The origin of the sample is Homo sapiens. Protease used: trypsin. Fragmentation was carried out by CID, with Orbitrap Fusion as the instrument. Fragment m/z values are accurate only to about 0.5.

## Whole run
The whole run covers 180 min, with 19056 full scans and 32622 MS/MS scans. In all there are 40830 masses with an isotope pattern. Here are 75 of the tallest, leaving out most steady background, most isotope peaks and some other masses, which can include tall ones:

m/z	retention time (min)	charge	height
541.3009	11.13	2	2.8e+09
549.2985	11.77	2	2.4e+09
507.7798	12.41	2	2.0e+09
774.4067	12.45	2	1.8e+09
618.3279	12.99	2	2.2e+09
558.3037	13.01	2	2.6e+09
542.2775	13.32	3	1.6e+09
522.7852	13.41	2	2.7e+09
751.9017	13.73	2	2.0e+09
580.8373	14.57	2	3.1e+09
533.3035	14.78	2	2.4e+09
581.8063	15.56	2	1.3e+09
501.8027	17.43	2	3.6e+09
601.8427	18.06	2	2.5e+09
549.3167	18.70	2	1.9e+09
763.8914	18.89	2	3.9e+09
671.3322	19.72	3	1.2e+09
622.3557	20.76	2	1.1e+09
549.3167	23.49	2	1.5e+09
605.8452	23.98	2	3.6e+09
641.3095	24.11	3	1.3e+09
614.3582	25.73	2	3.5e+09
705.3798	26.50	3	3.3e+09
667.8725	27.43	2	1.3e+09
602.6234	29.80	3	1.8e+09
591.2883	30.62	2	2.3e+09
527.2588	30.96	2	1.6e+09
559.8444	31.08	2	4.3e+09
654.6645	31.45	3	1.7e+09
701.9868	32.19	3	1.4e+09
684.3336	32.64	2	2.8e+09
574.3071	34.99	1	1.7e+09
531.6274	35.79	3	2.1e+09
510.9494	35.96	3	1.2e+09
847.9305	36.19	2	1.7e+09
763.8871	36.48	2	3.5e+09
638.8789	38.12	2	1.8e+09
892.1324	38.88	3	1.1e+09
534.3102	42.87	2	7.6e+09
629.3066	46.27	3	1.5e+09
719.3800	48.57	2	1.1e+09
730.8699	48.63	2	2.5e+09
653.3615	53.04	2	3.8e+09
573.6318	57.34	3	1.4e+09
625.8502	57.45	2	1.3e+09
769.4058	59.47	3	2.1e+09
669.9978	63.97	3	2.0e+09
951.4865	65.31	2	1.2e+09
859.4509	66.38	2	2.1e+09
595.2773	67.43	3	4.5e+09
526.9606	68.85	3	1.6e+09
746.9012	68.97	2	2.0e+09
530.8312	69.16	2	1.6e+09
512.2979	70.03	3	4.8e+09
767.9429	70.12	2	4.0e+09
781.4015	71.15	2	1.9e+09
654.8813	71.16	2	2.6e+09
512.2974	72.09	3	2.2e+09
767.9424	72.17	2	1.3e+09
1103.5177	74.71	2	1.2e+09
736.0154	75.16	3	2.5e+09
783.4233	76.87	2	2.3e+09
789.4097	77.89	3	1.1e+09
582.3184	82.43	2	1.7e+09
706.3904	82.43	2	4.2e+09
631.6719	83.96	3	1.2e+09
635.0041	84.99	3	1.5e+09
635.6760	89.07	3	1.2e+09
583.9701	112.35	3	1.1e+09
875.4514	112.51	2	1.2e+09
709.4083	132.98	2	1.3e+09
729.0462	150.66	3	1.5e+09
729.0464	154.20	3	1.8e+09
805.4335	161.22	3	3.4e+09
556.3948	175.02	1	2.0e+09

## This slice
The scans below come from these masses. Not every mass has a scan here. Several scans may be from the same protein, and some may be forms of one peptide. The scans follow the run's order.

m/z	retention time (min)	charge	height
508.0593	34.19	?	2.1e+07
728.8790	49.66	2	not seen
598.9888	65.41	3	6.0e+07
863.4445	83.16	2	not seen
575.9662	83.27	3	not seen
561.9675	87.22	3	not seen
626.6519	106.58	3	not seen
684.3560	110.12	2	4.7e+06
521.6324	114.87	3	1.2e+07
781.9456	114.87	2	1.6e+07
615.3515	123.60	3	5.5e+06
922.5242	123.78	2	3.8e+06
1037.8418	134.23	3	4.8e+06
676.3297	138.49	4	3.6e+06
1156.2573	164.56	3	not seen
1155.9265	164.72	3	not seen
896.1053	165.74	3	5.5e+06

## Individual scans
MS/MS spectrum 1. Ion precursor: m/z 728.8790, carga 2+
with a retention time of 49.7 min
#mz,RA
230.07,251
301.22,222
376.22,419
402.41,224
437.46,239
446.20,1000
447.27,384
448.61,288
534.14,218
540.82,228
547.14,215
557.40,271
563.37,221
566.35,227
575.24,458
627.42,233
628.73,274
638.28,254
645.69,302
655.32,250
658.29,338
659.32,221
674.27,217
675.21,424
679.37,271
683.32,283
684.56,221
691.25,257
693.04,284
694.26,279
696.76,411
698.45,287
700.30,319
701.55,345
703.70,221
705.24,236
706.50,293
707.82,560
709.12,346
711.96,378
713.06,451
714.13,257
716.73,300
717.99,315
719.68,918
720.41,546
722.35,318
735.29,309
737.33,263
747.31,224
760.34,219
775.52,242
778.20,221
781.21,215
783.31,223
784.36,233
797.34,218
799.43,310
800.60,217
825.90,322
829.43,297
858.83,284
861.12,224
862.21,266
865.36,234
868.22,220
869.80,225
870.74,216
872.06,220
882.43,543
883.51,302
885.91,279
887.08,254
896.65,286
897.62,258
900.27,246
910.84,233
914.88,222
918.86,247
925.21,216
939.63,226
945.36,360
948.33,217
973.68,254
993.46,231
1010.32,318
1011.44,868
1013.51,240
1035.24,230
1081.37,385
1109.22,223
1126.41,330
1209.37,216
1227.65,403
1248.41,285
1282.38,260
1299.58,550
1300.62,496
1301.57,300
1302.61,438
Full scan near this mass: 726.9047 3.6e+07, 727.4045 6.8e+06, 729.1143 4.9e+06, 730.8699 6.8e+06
Assigned peaks:
- y1, 376.22
- y2, 447.27
- y4, 735.29
- y5, 882.43
- y6, 1011.44
- y7, 1126.41
- b2, 446.20
- b4, 722.35
- b6, 1010.32
- b7, 1081.37
- b3 or y3, 575.24
- y6-H2O or b6-NH3, 993.46
- precursor-H2O++, 719.68
- y5 isotope, 883.51
Candidate: [+229.1629]-TDEFC[+57.0215]QAK[+229.1629] - 99%
Source protein: LEM domain-containing protein 2 (LEMD2, Q8NC56)

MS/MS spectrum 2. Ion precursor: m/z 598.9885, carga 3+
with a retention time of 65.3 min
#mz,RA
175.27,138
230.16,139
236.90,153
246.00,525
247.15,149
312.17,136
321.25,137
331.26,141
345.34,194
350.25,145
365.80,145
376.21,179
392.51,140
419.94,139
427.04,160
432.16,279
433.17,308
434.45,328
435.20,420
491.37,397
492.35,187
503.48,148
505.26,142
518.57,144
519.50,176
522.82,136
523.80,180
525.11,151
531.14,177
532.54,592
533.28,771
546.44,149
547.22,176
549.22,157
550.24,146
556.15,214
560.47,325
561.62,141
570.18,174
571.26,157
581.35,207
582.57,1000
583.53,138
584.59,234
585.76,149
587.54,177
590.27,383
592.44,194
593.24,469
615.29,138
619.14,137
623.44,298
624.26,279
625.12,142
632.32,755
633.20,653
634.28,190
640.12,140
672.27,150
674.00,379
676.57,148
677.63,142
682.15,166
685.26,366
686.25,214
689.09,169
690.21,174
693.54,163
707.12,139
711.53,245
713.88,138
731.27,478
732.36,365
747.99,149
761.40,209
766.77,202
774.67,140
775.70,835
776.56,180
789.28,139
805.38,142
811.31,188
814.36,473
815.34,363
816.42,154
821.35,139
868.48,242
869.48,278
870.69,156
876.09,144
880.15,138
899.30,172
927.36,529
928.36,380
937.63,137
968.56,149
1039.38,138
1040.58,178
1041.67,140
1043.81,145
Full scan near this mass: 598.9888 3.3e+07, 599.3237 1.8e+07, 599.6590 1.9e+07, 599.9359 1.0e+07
Assigned peaks:
- y2, 246.00
- y4, 432.16
- y5, 531.14
- y6, 632.32
- y7, 731.27
- y8++, 435.20
- y9++, 491.37
- y12+++, 433.17
- y14++, 747.99
- b4, 570.18
- b5, 685.26
- b6, 814.36
- b7, 927.36
- b8++, 533.28
- b9++, 582.57
- b13++, 775.70
- precursor-H2O+++, 593.24
- b5 isotope, 686.25
- b7 isotope, 928.36
Candidate: [+229.1629]-APTADEIHVTVGEAR - 99%
Source protein: Protein kinase C gamma type (PRKCG, P05129)

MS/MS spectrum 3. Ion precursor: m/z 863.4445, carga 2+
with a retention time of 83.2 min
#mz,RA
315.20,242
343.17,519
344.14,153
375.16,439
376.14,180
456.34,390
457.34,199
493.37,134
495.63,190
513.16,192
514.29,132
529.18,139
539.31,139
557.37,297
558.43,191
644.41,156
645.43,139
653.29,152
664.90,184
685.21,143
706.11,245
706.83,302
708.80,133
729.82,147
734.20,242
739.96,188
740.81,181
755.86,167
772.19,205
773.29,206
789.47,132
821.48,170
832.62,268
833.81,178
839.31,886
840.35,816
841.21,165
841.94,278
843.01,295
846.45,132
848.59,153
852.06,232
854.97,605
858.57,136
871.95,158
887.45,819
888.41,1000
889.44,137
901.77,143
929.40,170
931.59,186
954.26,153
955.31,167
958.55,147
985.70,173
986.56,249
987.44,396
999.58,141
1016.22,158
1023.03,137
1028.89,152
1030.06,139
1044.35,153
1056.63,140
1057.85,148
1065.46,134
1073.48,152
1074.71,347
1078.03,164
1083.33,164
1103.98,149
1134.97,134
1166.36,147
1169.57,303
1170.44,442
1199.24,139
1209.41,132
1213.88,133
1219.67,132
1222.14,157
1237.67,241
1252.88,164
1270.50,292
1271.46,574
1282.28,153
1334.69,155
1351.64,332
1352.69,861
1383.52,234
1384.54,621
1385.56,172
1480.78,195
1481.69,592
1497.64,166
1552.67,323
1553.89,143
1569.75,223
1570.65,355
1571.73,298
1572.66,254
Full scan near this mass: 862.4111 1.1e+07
Assigned peaks:
- y3, 375.16
- y5, 653.29
- y7, 839.31
- y8, 954.26
- y10, 1169.57
- y11, 1270.50
- y12, 1383.52
- b1, 343.17
- b2, 456.34
- b3, 557.37
- b4, 644.41
- b6, 887.45
- b7, 986.56
- b8, 1073.48
- b10, 1351.64
- b11, 1480.78
- b3-H2O, 539.31
- a1, 315.20
- a7, 958.55
Candidate: [+229.1629]-LLTSQDVSYDEAR - 99%
Source protein: Spectrin beta chain, erythrocytic (SPTB, P11277)

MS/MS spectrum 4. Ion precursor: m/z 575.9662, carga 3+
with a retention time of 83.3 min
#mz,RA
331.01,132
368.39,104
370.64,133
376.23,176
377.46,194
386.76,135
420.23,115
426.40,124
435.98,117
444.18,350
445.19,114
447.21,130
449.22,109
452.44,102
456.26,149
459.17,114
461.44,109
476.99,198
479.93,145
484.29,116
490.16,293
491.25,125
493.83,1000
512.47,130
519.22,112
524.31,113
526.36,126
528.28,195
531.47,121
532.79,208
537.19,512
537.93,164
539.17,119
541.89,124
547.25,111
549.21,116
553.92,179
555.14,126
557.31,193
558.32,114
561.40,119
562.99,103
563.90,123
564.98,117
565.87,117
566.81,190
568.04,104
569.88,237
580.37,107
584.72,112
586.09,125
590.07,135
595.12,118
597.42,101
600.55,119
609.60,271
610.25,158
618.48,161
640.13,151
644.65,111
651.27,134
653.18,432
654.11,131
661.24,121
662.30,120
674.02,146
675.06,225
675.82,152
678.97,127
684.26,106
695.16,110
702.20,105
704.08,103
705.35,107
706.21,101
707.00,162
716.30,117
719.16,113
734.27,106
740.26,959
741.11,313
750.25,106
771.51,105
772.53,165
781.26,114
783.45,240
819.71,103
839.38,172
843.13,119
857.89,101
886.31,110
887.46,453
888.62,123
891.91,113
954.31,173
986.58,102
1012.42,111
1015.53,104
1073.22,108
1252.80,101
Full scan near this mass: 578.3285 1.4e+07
The same neutral mass as scan 3, at another charge and at about the same time. The peaks in common include scan 3's b2, b3, b6, b7, y5, y7 and y8.
Assigned peaks:
- y4, 490.16
- y5, 653.18
- y6, 740.26
- y6++, 370.64
- y7, 839.38
- y7++, 420.23
- y8, 954.31
- y9++, 541.89
- b2, 456.26
- b3, 557.31
- b6, 887.46
- b6++, 444.18
- b7, 986.58
- b7++, 493.83
- b8++, 537.19
- y4 isotope, 491.25
- y5 isotope, 654.11
- y6 isotope, 741.11
- b6 isotope, 888.62
Candidate: [+229.1629]-LLTSQDVSYDEAR - 99%
Source protein: Spectrin beta chain, erythrocytic (SPTB, P11277)

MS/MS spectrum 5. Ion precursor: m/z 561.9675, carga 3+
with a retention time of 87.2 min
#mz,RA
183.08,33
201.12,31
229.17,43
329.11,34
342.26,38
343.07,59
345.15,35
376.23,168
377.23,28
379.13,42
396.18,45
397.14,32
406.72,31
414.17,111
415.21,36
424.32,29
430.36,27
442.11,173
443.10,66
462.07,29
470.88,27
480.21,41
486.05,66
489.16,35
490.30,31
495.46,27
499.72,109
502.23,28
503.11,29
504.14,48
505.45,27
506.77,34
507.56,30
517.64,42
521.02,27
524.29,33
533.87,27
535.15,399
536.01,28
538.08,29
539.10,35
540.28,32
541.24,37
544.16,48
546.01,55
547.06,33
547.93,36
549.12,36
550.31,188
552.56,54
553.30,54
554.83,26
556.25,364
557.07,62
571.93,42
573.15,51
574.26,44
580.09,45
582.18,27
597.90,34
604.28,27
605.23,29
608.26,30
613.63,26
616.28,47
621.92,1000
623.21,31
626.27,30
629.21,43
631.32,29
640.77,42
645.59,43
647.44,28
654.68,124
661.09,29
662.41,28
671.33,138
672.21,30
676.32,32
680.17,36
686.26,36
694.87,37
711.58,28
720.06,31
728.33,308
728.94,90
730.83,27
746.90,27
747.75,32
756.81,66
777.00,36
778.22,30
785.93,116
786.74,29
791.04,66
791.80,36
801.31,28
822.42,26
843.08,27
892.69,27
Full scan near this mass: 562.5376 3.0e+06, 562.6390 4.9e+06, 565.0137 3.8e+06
Assigned peaks:
- y1, 376.23
- y3, 626.27
- y7++, 499.72
- y9++, 621.92
- y10++, 671.33
- y11++, 728.33
- y12++, 785.93
- b3, 343.07
- b5, 573.15
- b6, 686.26
- b7, 801.31
- b12++, 654.68
- a4, 414.17
- b4 or y6++, 442.11
- y1 isotope, 377.23
Candidate: LDNVMLDAEGHIK[+229.1629] - 99%
Source protein: Protein kinase C gamma type (PRKCG, P05129)

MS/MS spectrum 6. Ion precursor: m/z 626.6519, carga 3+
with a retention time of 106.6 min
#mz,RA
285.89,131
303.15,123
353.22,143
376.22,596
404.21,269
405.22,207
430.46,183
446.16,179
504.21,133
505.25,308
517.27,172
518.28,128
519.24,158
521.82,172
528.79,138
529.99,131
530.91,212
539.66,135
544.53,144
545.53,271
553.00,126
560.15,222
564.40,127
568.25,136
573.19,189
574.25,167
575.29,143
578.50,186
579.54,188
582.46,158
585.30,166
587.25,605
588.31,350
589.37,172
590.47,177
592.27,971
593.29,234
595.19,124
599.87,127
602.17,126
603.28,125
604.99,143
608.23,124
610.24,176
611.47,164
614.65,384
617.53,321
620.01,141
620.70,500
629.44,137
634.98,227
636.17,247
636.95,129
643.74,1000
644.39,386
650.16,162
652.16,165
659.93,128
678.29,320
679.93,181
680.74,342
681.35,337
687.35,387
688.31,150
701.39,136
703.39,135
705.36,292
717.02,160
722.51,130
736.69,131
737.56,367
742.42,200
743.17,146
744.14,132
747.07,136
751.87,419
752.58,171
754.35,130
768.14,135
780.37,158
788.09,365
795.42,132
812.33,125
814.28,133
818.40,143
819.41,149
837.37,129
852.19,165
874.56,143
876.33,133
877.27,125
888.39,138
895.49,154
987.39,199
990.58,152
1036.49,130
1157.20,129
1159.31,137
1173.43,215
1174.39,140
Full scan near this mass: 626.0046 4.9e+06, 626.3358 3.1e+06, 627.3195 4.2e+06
Assigned peaks:
- y1, 376.22
- y2, 505.25
- y3, 592.27
- y4, 705.36
- b8, 987.39
- b9, 1173.43
- b9++, 587.25
- b10++, 643.74
- b11++, 687.35
- b12++, 751.87
- b11-H2O++, 678.29
- precursor-H2O+++, 620.70
- y3 isotope, 593.29
- b9 isotope, 1174.39
Candidate: RETDDLEQWISEK[+229.1629] - 99%
Source protein: Spectrin beta chain, erythrocytic (SPTB, P11277)

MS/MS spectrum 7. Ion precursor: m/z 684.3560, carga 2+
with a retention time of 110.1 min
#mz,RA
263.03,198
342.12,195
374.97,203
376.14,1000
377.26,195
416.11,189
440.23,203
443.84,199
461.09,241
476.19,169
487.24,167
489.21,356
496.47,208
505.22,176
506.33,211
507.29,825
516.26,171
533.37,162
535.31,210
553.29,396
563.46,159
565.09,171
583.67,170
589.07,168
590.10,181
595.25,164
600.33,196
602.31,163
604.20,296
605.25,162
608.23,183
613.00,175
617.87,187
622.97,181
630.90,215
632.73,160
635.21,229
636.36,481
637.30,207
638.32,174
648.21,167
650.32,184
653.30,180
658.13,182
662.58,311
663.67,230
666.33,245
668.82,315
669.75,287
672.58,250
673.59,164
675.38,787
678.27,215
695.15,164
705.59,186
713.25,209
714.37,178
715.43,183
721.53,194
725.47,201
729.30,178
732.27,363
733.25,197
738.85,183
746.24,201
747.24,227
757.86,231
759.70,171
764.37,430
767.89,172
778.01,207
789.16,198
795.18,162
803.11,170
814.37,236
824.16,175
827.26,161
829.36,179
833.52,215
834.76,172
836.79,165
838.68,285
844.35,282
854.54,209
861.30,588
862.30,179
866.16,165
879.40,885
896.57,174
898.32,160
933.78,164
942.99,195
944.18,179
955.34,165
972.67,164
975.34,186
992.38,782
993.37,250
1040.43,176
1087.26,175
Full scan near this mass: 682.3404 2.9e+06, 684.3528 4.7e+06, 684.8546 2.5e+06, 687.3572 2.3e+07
Assigned peaks:
- y2, 507.29
- y3, 636.36
- y4, 764.37
- y5, 879.40
- y7++, 553.29
- b2, 263.03
- b5, 604.20
- b6, 732.27
- b7, 861.30
- b7-NH3, 844.35
- b8-NH3, 975.34
- b3 or y1, 376.14
- b4 or y2-H2O, 489.21
- y6 or b8, 992.38
- precursor-H2O++, 675.38
- y3 isotope, 637.30
- b6 isotope, 733.25
- b7 isotope, 862.30
Candidate: FDILDQEMK[+229.1629] - 99%
Source protein: Spectrin beta chain, erythrocytic (SPTB, P11277)

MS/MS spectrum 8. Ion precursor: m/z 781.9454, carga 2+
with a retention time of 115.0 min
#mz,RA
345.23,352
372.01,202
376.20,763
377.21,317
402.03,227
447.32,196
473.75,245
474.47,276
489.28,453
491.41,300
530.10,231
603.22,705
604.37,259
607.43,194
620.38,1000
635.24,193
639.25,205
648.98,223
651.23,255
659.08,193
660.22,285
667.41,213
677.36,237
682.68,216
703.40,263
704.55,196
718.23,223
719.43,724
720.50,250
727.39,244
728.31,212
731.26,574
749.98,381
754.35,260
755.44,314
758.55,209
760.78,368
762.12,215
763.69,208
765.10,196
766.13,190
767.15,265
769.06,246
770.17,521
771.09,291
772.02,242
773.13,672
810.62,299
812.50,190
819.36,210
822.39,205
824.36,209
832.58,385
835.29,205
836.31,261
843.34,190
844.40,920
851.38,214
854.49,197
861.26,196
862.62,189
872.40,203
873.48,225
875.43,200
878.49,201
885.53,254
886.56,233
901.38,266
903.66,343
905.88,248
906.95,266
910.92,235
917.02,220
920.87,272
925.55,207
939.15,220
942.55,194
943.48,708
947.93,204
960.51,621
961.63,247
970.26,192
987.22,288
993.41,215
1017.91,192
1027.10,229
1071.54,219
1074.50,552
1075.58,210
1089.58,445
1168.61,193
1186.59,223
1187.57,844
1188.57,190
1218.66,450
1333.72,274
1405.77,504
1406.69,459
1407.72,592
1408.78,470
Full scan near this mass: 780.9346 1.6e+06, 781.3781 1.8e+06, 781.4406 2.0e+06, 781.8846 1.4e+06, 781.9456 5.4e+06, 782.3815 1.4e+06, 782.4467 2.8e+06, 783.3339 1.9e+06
Assigned peaks:
- y1, 376.20
- y2, 489.28
- y3, 620.38
- y4, 719.43
- y5, 832.58
- y6, 903.66
- y7, 960.51
- y8, 1089.58
- y9, 1218.66
- b1, 345.23
- b3, 603.22
- b4, 660.22
- b5, 731.26
- b6, 844.40
- b7, 943.48
- b8, 1074.50
- b9, 1187.57
- b7-H2O, 925.55
- precursor-H2O++, 773.13
- b3 isotope, 604.37
- y4 isotope, 720.50
- y7 isotope, 961.63
- b8 isotope, 1075.58
- b9 isotope, 1188.57
Candidate: [+229.1629]-DEEGAIVMLK[+229.1629] - 99%
Source protein: Spectrin beta chain, erythrocytic (SPTB, P11277)

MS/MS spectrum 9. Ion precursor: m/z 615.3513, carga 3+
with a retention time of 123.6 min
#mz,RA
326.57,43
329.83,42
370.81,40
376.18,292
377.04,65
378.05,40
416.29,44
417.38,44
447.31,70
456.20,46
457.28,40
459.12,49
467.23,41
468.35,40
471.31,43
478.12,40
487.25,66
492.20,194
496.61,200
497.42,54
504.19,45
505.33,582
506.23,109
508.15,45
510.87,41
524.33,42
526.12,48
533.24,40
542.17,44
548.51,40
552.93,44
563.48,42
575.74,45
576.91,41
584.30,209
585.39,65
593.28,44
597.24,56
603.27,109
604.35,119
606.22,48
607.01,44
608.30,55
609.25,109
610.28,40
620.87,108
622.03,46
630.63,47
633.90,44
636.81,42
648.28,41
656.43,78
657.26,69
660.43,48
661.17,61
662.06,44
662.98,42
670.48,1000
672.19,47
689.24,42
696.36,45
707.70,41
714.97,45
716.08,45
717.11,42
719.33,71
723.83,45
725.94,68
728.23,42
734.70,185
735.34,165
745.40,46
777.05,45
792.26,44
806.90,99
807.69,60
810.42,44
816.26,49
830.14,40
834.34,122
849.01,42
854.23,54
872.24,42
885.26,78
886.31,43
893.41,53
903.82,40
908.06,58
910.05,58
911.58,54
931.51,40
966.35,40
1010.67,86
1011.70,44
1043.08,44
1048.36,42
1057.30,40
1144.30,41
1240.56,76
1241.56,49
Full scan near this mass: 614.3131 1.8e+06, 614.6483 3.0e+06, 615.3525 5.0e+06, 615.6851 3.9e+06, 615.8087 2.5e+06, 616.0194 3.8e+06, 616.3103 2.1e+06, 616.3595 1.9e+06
Assigned peaks:
- y1, 376.18
- y2, 505.33
- y3, 604.35
- y4, 719.33
- y5, 834.34
- b3, 471.31
- b4, 584.30
- b6, 810.42
- b8, 1010.67
- b10, 1240.56
- b10++, 620.87
- b11++, 670.48
- b12++, 734.70
- y2-H2O, 487.25
- b8-H2O++, 496.61
- precursor-H2O+++, 609.25
- y1 isotope, 377.04
- y2 isotope, 506.23
- b4 isotope, 585.39
- b8 isotope, 1011.70
- b10 isotope, 1241.56
Candidate: [+229.1629]-GIALPETVDDVEK[+229.1629] - 99%
Source protein: Solute carrier family 22 member 3 (SLC22A3, O75751)

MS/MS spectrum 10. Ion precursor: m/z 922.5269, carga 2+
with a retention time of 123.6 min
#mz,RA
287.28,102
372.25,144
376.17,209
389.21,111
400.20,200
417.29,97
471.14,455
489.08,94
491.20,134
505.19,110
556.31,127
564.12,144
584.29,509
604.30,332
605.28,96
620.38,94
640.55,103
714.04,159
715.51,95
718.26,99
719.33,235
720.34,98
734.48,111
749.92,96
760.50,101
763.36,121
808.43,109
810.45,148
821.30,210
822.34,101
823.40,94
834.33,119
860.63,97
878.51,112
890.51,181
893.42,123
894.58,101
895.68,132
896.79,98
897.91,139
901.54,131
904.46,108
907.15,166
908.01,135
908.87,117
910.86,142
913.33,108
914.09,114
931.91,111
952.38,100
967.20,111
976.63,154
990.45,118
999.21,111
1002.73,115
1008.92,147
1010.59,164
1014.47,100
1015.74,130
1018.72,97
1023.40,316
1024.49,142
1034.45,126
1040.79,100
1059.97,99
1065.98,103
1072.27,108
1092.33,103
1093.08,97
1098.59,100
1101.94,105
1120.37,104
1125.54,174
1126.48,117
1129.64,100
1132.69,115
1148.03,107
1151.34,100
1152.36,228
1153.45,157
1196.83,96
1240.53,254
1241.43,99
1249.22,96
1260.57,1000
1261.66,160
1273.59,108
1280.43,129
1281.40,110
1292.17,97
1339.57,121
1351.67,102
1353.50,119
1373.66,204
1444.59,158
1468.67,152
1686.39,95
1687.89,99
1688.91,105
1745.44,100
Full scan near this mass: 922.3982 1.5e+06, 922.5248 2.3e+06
Same neutral mass as scan 9, in a different charge state and at about the same time. Shared peaks include scan 9's b6, b8, b10, y1, y2, y3, y4 and y5.
Assigned peaks:
- y1, 376.17
- y2, 505.19
- y3, 604.30
- y4, 719.33
- y5, 834.33
- y7, 1034.45
- y9, 1260.57
- y10, 1373.66
- y11, 1444.59
- b2, 400.20
- b3, 471.14
- b4, 584.29
- b6, 810.45
- b8, 1010.59
- b9, 1125.54
- b10, 1240.53
- b11, 1339.57
- b12, 1468.67
- b7-H2O, 893.42
- a2, 372.25
- a4, 556.31
- precursor-H2O++, 913.33
- y3 isotope, 605.28
- y4 isotope, 720.34
- b9 isotope, 1126.48
- b10 isotope, 1241.43
- y9 isotope, 1261.66
Candidate: [+229.1629]-GIALPETVDDVEK[+229.1629] - 99%
Source protein: Solute carrier family 22 member 3 (SLC22A3, O75751)

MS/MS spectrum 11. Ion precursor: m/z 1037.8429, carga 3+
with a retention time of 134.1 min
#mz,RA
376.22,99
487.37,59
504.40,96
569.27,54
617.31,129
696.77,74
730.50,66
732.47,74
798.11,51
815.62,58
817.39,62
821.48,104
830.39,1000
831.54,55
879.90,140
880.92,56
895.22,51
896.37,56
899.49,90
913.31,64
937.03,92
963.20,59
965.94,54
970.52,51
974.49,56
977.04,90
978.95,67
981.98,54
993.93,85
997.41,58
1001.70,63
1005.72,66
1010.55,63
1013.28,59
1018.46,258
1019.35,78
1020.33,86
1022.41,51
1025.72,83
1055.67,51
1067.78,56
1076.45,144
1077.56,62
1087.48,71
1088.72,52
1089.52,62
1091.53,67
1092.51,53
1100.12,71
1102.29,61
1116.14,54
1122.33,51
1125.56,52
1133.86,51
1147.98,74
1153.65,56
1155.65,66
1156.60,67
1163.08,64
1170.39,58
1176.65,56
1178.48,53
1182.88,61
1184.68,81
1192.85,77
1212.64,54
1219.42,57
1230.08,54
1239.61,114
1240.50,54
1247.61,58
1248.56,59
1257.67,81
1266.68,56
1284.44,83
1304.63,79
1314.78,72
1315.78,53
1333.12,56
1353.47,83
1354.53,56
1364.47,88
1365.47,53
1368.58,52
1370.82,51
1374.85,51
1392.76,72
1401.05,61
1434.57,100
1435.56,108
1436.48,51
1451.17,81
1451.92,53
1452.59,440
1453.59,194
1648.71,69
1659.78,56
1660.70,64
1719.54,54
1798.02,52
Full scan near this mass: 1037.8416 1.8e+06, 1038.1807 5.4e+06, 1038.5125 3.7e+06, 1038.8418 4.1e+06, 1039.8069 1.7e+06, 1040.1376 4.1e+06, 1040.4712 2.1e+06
Assigned peaks:
- y1, 376.22
- y2, 504.40
- y3, 617.31
- y4, 730.50
- y5, 817.39
- y7, 1091.53
- y10, 1392.76
- y13, 1659.78
- y13++, 830.39
- y14++, 879.90
- y15++, 937.03
- y16++, 1018.46
- y17++, 1100.12
- y20++, 1257.67
- b8, 913.31
- b9, 1076.45
- b10, 1239.61
- b11, 1353.47
- b12, 1452.59
- b14, 1648.71
- b20++, 1147.98
- b23++, 1304.63
- b24++, 1368.58
- y13-H2O++, 821.48
- b8-NH3, 896.37
- b12-NH3, 1435.56
- b9 isotope, 1077.56
- y7 isotope, 1092.51
- b10 isotope, 1240.50
- b11 isotope, 1354.53
- b12-NH3 isotope, 1436.48
- b12 isotope, 1453.59
- y13 isotope, 1660.70
Candidate: LLNQEEGEYYNVPVADADNC[+57.0215]SLLQK[+229.1629] - 99%
Source protein: Protein kinase C gamma type (PRKCG, P05129)

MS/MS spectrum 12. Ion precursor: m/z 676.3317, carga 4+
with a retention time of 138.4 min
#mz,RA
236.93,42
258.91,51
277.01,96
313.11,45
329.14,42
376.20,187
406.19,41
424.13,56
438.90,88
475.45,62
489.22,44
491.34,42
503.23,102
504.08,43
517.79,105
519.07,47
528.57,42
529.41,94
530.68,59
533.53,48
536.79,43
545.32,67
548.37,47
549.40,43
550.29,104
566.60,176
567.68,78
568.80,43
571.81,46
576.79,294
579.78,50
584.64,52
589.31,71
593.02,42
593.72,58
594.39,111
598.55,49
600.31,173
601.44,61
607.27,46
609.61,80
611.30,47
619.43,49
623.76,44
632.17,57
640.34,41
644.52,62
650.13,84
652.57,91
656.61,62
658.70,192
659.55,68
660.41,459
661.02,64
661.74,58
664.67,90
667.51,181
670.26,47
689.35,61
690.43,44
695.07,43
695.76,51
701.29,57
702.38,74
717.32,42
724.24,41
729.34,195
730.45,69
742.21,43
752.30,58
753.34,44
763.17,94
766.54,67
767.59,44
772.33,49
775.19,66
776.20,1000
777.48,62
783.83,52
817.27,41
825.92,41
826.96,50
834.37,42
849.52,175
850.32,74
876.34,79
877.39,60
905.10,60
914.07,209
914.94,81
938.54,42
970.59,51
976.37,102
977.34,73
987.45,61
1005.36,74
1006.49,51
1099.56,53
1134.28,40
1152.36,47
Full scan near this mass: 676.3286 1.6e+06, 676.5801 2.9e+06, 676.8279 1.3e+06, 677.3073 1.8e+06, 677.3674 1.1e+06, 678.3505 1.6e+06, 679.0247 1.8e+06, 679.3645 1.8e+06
Assigned peaks:
- y13++, 776.20
- y13+++, 517.79
- y14++, 849.52
- y14+++, 566.60
- y15++, 914.07
- y15+++, 609.61
- y16+++, 658.70
- y19+++, 763.17
- b2, 529.41
- b3, 600.31
- b4, 729.34
- b5, 876.34
- b5++, 438.90
- b6, 1005.36
- b6++, 503.23
- b7++, 576.79
- b3 isotope, 601.44
- b4 isotope, 730.45
- b6 isotope, 1006.49
Candidate: [+229.1629]-WLAEM[+15.9949]EM[+15.9949]PDTLEDLEVVQHR - 90%
Source protein: Spectrin beta chain, erythrocytic (SPTB, P11277)

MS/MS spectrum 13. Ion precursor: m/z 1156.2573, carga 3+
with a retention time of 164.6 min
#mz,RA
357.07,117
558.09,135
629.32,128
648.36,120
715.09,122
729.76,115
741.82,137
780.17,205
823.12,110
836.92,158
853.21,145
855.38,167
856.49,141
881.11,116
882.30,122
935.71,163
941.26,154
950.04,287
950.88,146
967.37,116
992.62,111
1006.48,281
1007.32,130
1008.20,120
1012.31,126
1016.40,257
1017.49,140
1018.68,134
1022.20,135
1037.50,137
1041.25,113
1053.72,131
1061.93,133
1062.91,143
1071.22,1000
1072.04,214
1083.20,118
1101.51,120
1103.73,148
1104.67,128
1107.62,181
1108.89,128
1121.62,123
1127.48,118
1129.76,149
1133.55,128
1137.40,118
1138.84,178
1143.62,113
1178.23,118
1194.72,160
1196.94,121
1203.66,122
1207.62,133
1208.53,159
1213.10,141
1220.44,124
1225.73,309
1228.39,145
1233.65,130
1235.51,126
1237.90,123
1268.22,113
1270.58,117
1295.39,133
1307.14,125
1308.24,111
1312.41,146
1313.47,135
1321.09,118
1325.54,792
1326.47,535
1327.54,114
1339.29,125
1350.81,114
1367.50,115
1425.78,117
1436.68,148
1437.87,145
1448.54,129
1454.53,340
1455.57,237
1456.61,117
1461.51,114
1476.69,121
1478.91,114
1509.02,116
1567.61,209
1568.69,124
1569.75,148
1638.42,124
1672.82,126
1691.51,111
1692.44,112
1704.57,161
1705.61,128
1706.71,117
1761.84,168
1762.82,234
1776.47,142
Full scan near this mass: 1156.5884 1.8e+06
Assigned peaks:
- y10, 1016.40
- y12, 1228.39
- y13, 1325.54
- y15, 1567.61
- b3, 558.09
- b6, 855.38
- b11, 1476.69
- b14, 1761.84
- b15++, 950.04
- b16++, 1006.48
- b17++, 1071.22
- b20++, 1225.73
- b24++, 1425.78
- y14 or y27++, 1454.53
- y10 isotope, 1017.49
- y13 isotope, 1326.47
- y15 isotope, 1568.69
Candidate: [+229.1629]-QAEAILSNQEYTLAHLEPPDSLEAAEAGIR selected as M+1 - 35%
Source protein: Spectrin beta chain, erythrocytic (SPTB, P11277), if the peptide is right

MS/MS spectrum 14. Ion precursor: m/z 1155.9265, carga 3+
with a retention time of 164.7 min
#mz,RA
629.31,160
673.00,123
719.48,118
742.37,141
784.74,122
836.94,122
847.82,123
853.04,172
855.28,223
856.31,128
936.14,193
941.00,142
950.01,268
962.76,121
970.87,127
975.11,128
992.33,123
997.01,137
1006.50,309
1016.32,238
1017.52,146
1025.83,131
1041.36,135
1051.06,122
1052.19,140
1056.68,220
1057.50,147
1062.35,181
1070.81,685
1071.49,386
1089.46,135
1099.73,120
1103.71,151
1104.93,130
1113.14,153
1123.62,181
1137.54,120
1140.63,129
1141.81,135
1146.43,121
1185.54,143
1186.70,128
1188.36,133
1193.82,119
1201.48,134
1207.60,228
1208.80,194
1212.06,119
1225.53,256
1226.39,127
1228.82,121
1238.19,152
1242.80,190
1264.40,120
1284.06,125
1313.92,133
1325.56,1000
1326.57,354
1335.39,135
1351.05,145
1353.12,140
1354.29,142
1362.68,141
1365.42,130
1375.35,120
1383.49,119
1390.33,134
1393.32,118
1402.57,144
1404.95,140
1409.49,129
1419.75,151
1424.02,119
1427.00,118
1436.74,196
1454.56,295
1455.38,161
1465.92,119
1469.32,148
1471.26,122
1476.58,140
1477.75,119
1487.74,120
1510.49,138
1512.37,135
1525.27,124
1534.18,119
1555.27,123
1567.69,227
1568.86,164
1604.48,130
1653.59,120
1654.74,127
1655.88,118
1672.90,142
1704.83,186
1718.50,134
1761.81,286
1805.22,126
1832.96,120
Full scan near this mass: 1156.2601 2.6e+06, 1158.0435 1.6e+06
Assigned peaks:
- y10, 1016.32
- y13, 1325.56
- y15, 1567.69
- y16, 1704.83
- y16++, 853.04
- y21++, 1141.81
- y25++, 1362.68
- b4, 629.31
- b5, 742.37
- b6, 855.28
- b11, 1476.58
- b14, 1761.81
- b15++, 950.01
- b16++, 1006.50
- b17++, 1070.81
- b20++, 1225.53
- b23++, 1390.33
- y14 or y27++, 1454.56
- b6 isotope, 856.31
- y10 isotope, 1017.52
- y13 isotope, 1326.57
- b11 isotope, 1477.75
- y15 isotope, 1568.86
Candidate: [+229.1629]-QAEAILSNQEYTLAHLEPPDSLEAAEAGIR - 99%
Source protein: Spectrin beta chain, erythrocytic (SPTB, P11277)

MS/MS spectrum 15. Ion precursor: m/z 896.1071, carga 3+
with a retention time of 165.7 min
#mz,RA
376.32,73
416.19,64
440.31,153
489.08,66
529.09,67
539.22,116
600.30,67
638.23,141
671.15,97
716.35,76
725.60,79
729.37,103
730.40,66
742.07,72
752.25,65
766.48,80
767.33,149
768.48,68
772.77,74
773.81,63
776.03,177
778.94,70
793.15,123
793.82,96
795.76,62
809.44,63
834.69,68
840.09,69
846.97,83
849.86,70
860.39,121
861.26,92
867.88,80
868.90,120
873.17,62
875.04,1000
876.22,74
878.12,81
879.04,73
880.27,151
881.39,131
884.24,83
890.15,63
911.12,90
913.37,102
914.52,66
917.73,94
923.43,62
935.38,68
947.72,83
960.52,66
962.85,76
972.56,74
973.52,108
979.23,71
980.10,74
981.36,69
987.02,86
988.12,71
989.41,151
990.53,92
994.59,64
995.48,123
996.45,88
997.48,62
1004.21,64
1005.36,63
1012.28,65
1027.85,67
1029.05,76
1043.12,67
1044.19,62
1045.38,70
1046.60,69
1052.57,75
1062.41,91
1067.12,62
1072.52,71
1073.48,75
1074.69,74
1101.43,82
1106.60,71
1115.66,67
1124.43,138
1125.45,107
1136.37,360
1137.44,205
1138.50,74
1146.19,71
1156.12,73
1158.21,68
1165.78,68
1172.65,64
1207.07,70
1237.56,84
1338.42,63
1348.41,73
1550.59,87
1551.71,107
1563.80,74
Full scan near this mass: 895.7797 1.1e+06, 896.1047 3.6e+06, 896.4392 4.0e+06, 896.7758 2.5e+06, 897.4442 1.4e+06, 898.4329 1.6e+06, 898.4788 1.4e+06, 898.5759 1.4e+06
Relative to scan 12, this peptide measures about 16.00 Da lighter. The peaks in common include scan 12's b3, b4 and y13++. Shifted by that mass: scan 12's b5 to 860.39, b6 to 989.41.
Assigned peaks:
- y3, 440.31
- y4, 539.22
- y5, 638.23
- y6, 767.33
- y8, 995.48
- y9, 1124.43
- y10, 1237.56
- y13, 1550.59
- y13++, 776.03
- b1, 416.19
- b3, 600.30
- b4, 729.37
- b5, 860.39
- b6, 989.41
- b14++, 960.52
- b7 or y19++, 1136.37
- y6 isotope, 768.48
- b6 isotope, 990.53
- y8 isotope, 996.45
- y9 isotope, 1125.45
Candidate: [+229.1629]-WLAEMEM[+15.9949]PDTLEDLEVVQHR - 95%
Source protein: Spectrin beta chain, erythrocytic (SPTB, P11277)

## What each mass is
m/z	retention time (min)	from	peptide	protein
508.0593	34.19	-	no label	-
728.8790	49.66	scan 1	[+229.1629]-TDEFC[+57.0215]QAK[+229.1629]	LEMD2
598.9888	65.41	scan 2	[+229.1629]-APTADEIHVTVGEAR	PRKCG
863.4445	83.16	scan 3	[+229.1629]-LLTSQDVSYDEAR	SPTB
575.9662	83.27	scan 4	[+229.1629]-LLTSQDVSYDEAR	SPTB
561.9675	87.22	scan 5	LDNVMLDAEGHIK[+229.1629]	PRKCG
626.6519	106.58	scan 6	RETDDLEQWISEK[+229.1629]	SPTB
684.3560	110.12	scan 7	FDILDQEMK[+229.1629]	SPTB
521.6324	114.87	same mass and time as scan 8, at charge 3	[+229.1629]-DEEGAIVMLK[+229.1629]	SPTB
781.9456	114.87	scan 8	[+229.1629]-DEEGAIVMLK[+229.1629]	SPTB
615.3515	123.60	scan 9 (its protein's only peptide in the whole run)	[+229.1629]-GIALPETVDDVEK[+229.1629]	SLC22A3 (rests on one peptide)
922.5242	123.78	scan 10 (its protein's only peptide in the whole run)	[+229.1629]-GIALPETVDDVEK[+229.1629]	SLC22A3 (rests on one peptide)
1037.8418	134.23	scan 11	LLNQEEGEYYNVPVADADNC[+57.0215]SLLQK[+229.1629]	PRKCG
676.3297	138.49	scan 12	[+229.1629]-WLAEM[+15.9949]EM[+15.9949]PDTLEDLEVVQHR	SPTB
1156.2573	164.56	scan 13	[+229.1629]-QAEAILSNQEYTLAHLEPPDSLEAAEAGIR selected as M+1 (only a guess)	SPTB, if the peptide is right
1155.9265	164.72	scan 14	[+229.1629]-QAEAILSNQEYTLAHLEPPDSLEAAEAGIR	SPTB
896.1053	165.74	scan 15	[+229.1629]-WLAEMEM[+15.9949]PDTLEDLEVVQHR	SPTB

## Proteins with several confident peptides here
- Scans 2, 5 and 11: 3 peptides of Protein kinase C gamma type (PRKCG, P05129). These scans cover residues 167-181, 277-301 and 483-495 of its 697 residues.
- Scans 3, 4, 6, 7, 8, 12, 14 and 15: 6 peptides of Spectrin beta chain, erythrocytic (SPTB, P11277). These scans cover residues 870-898, 1179-1208, 1294-1306, 1615-1624 and 1697-1709 of its 2137 residues. Scan 13 may belong here too.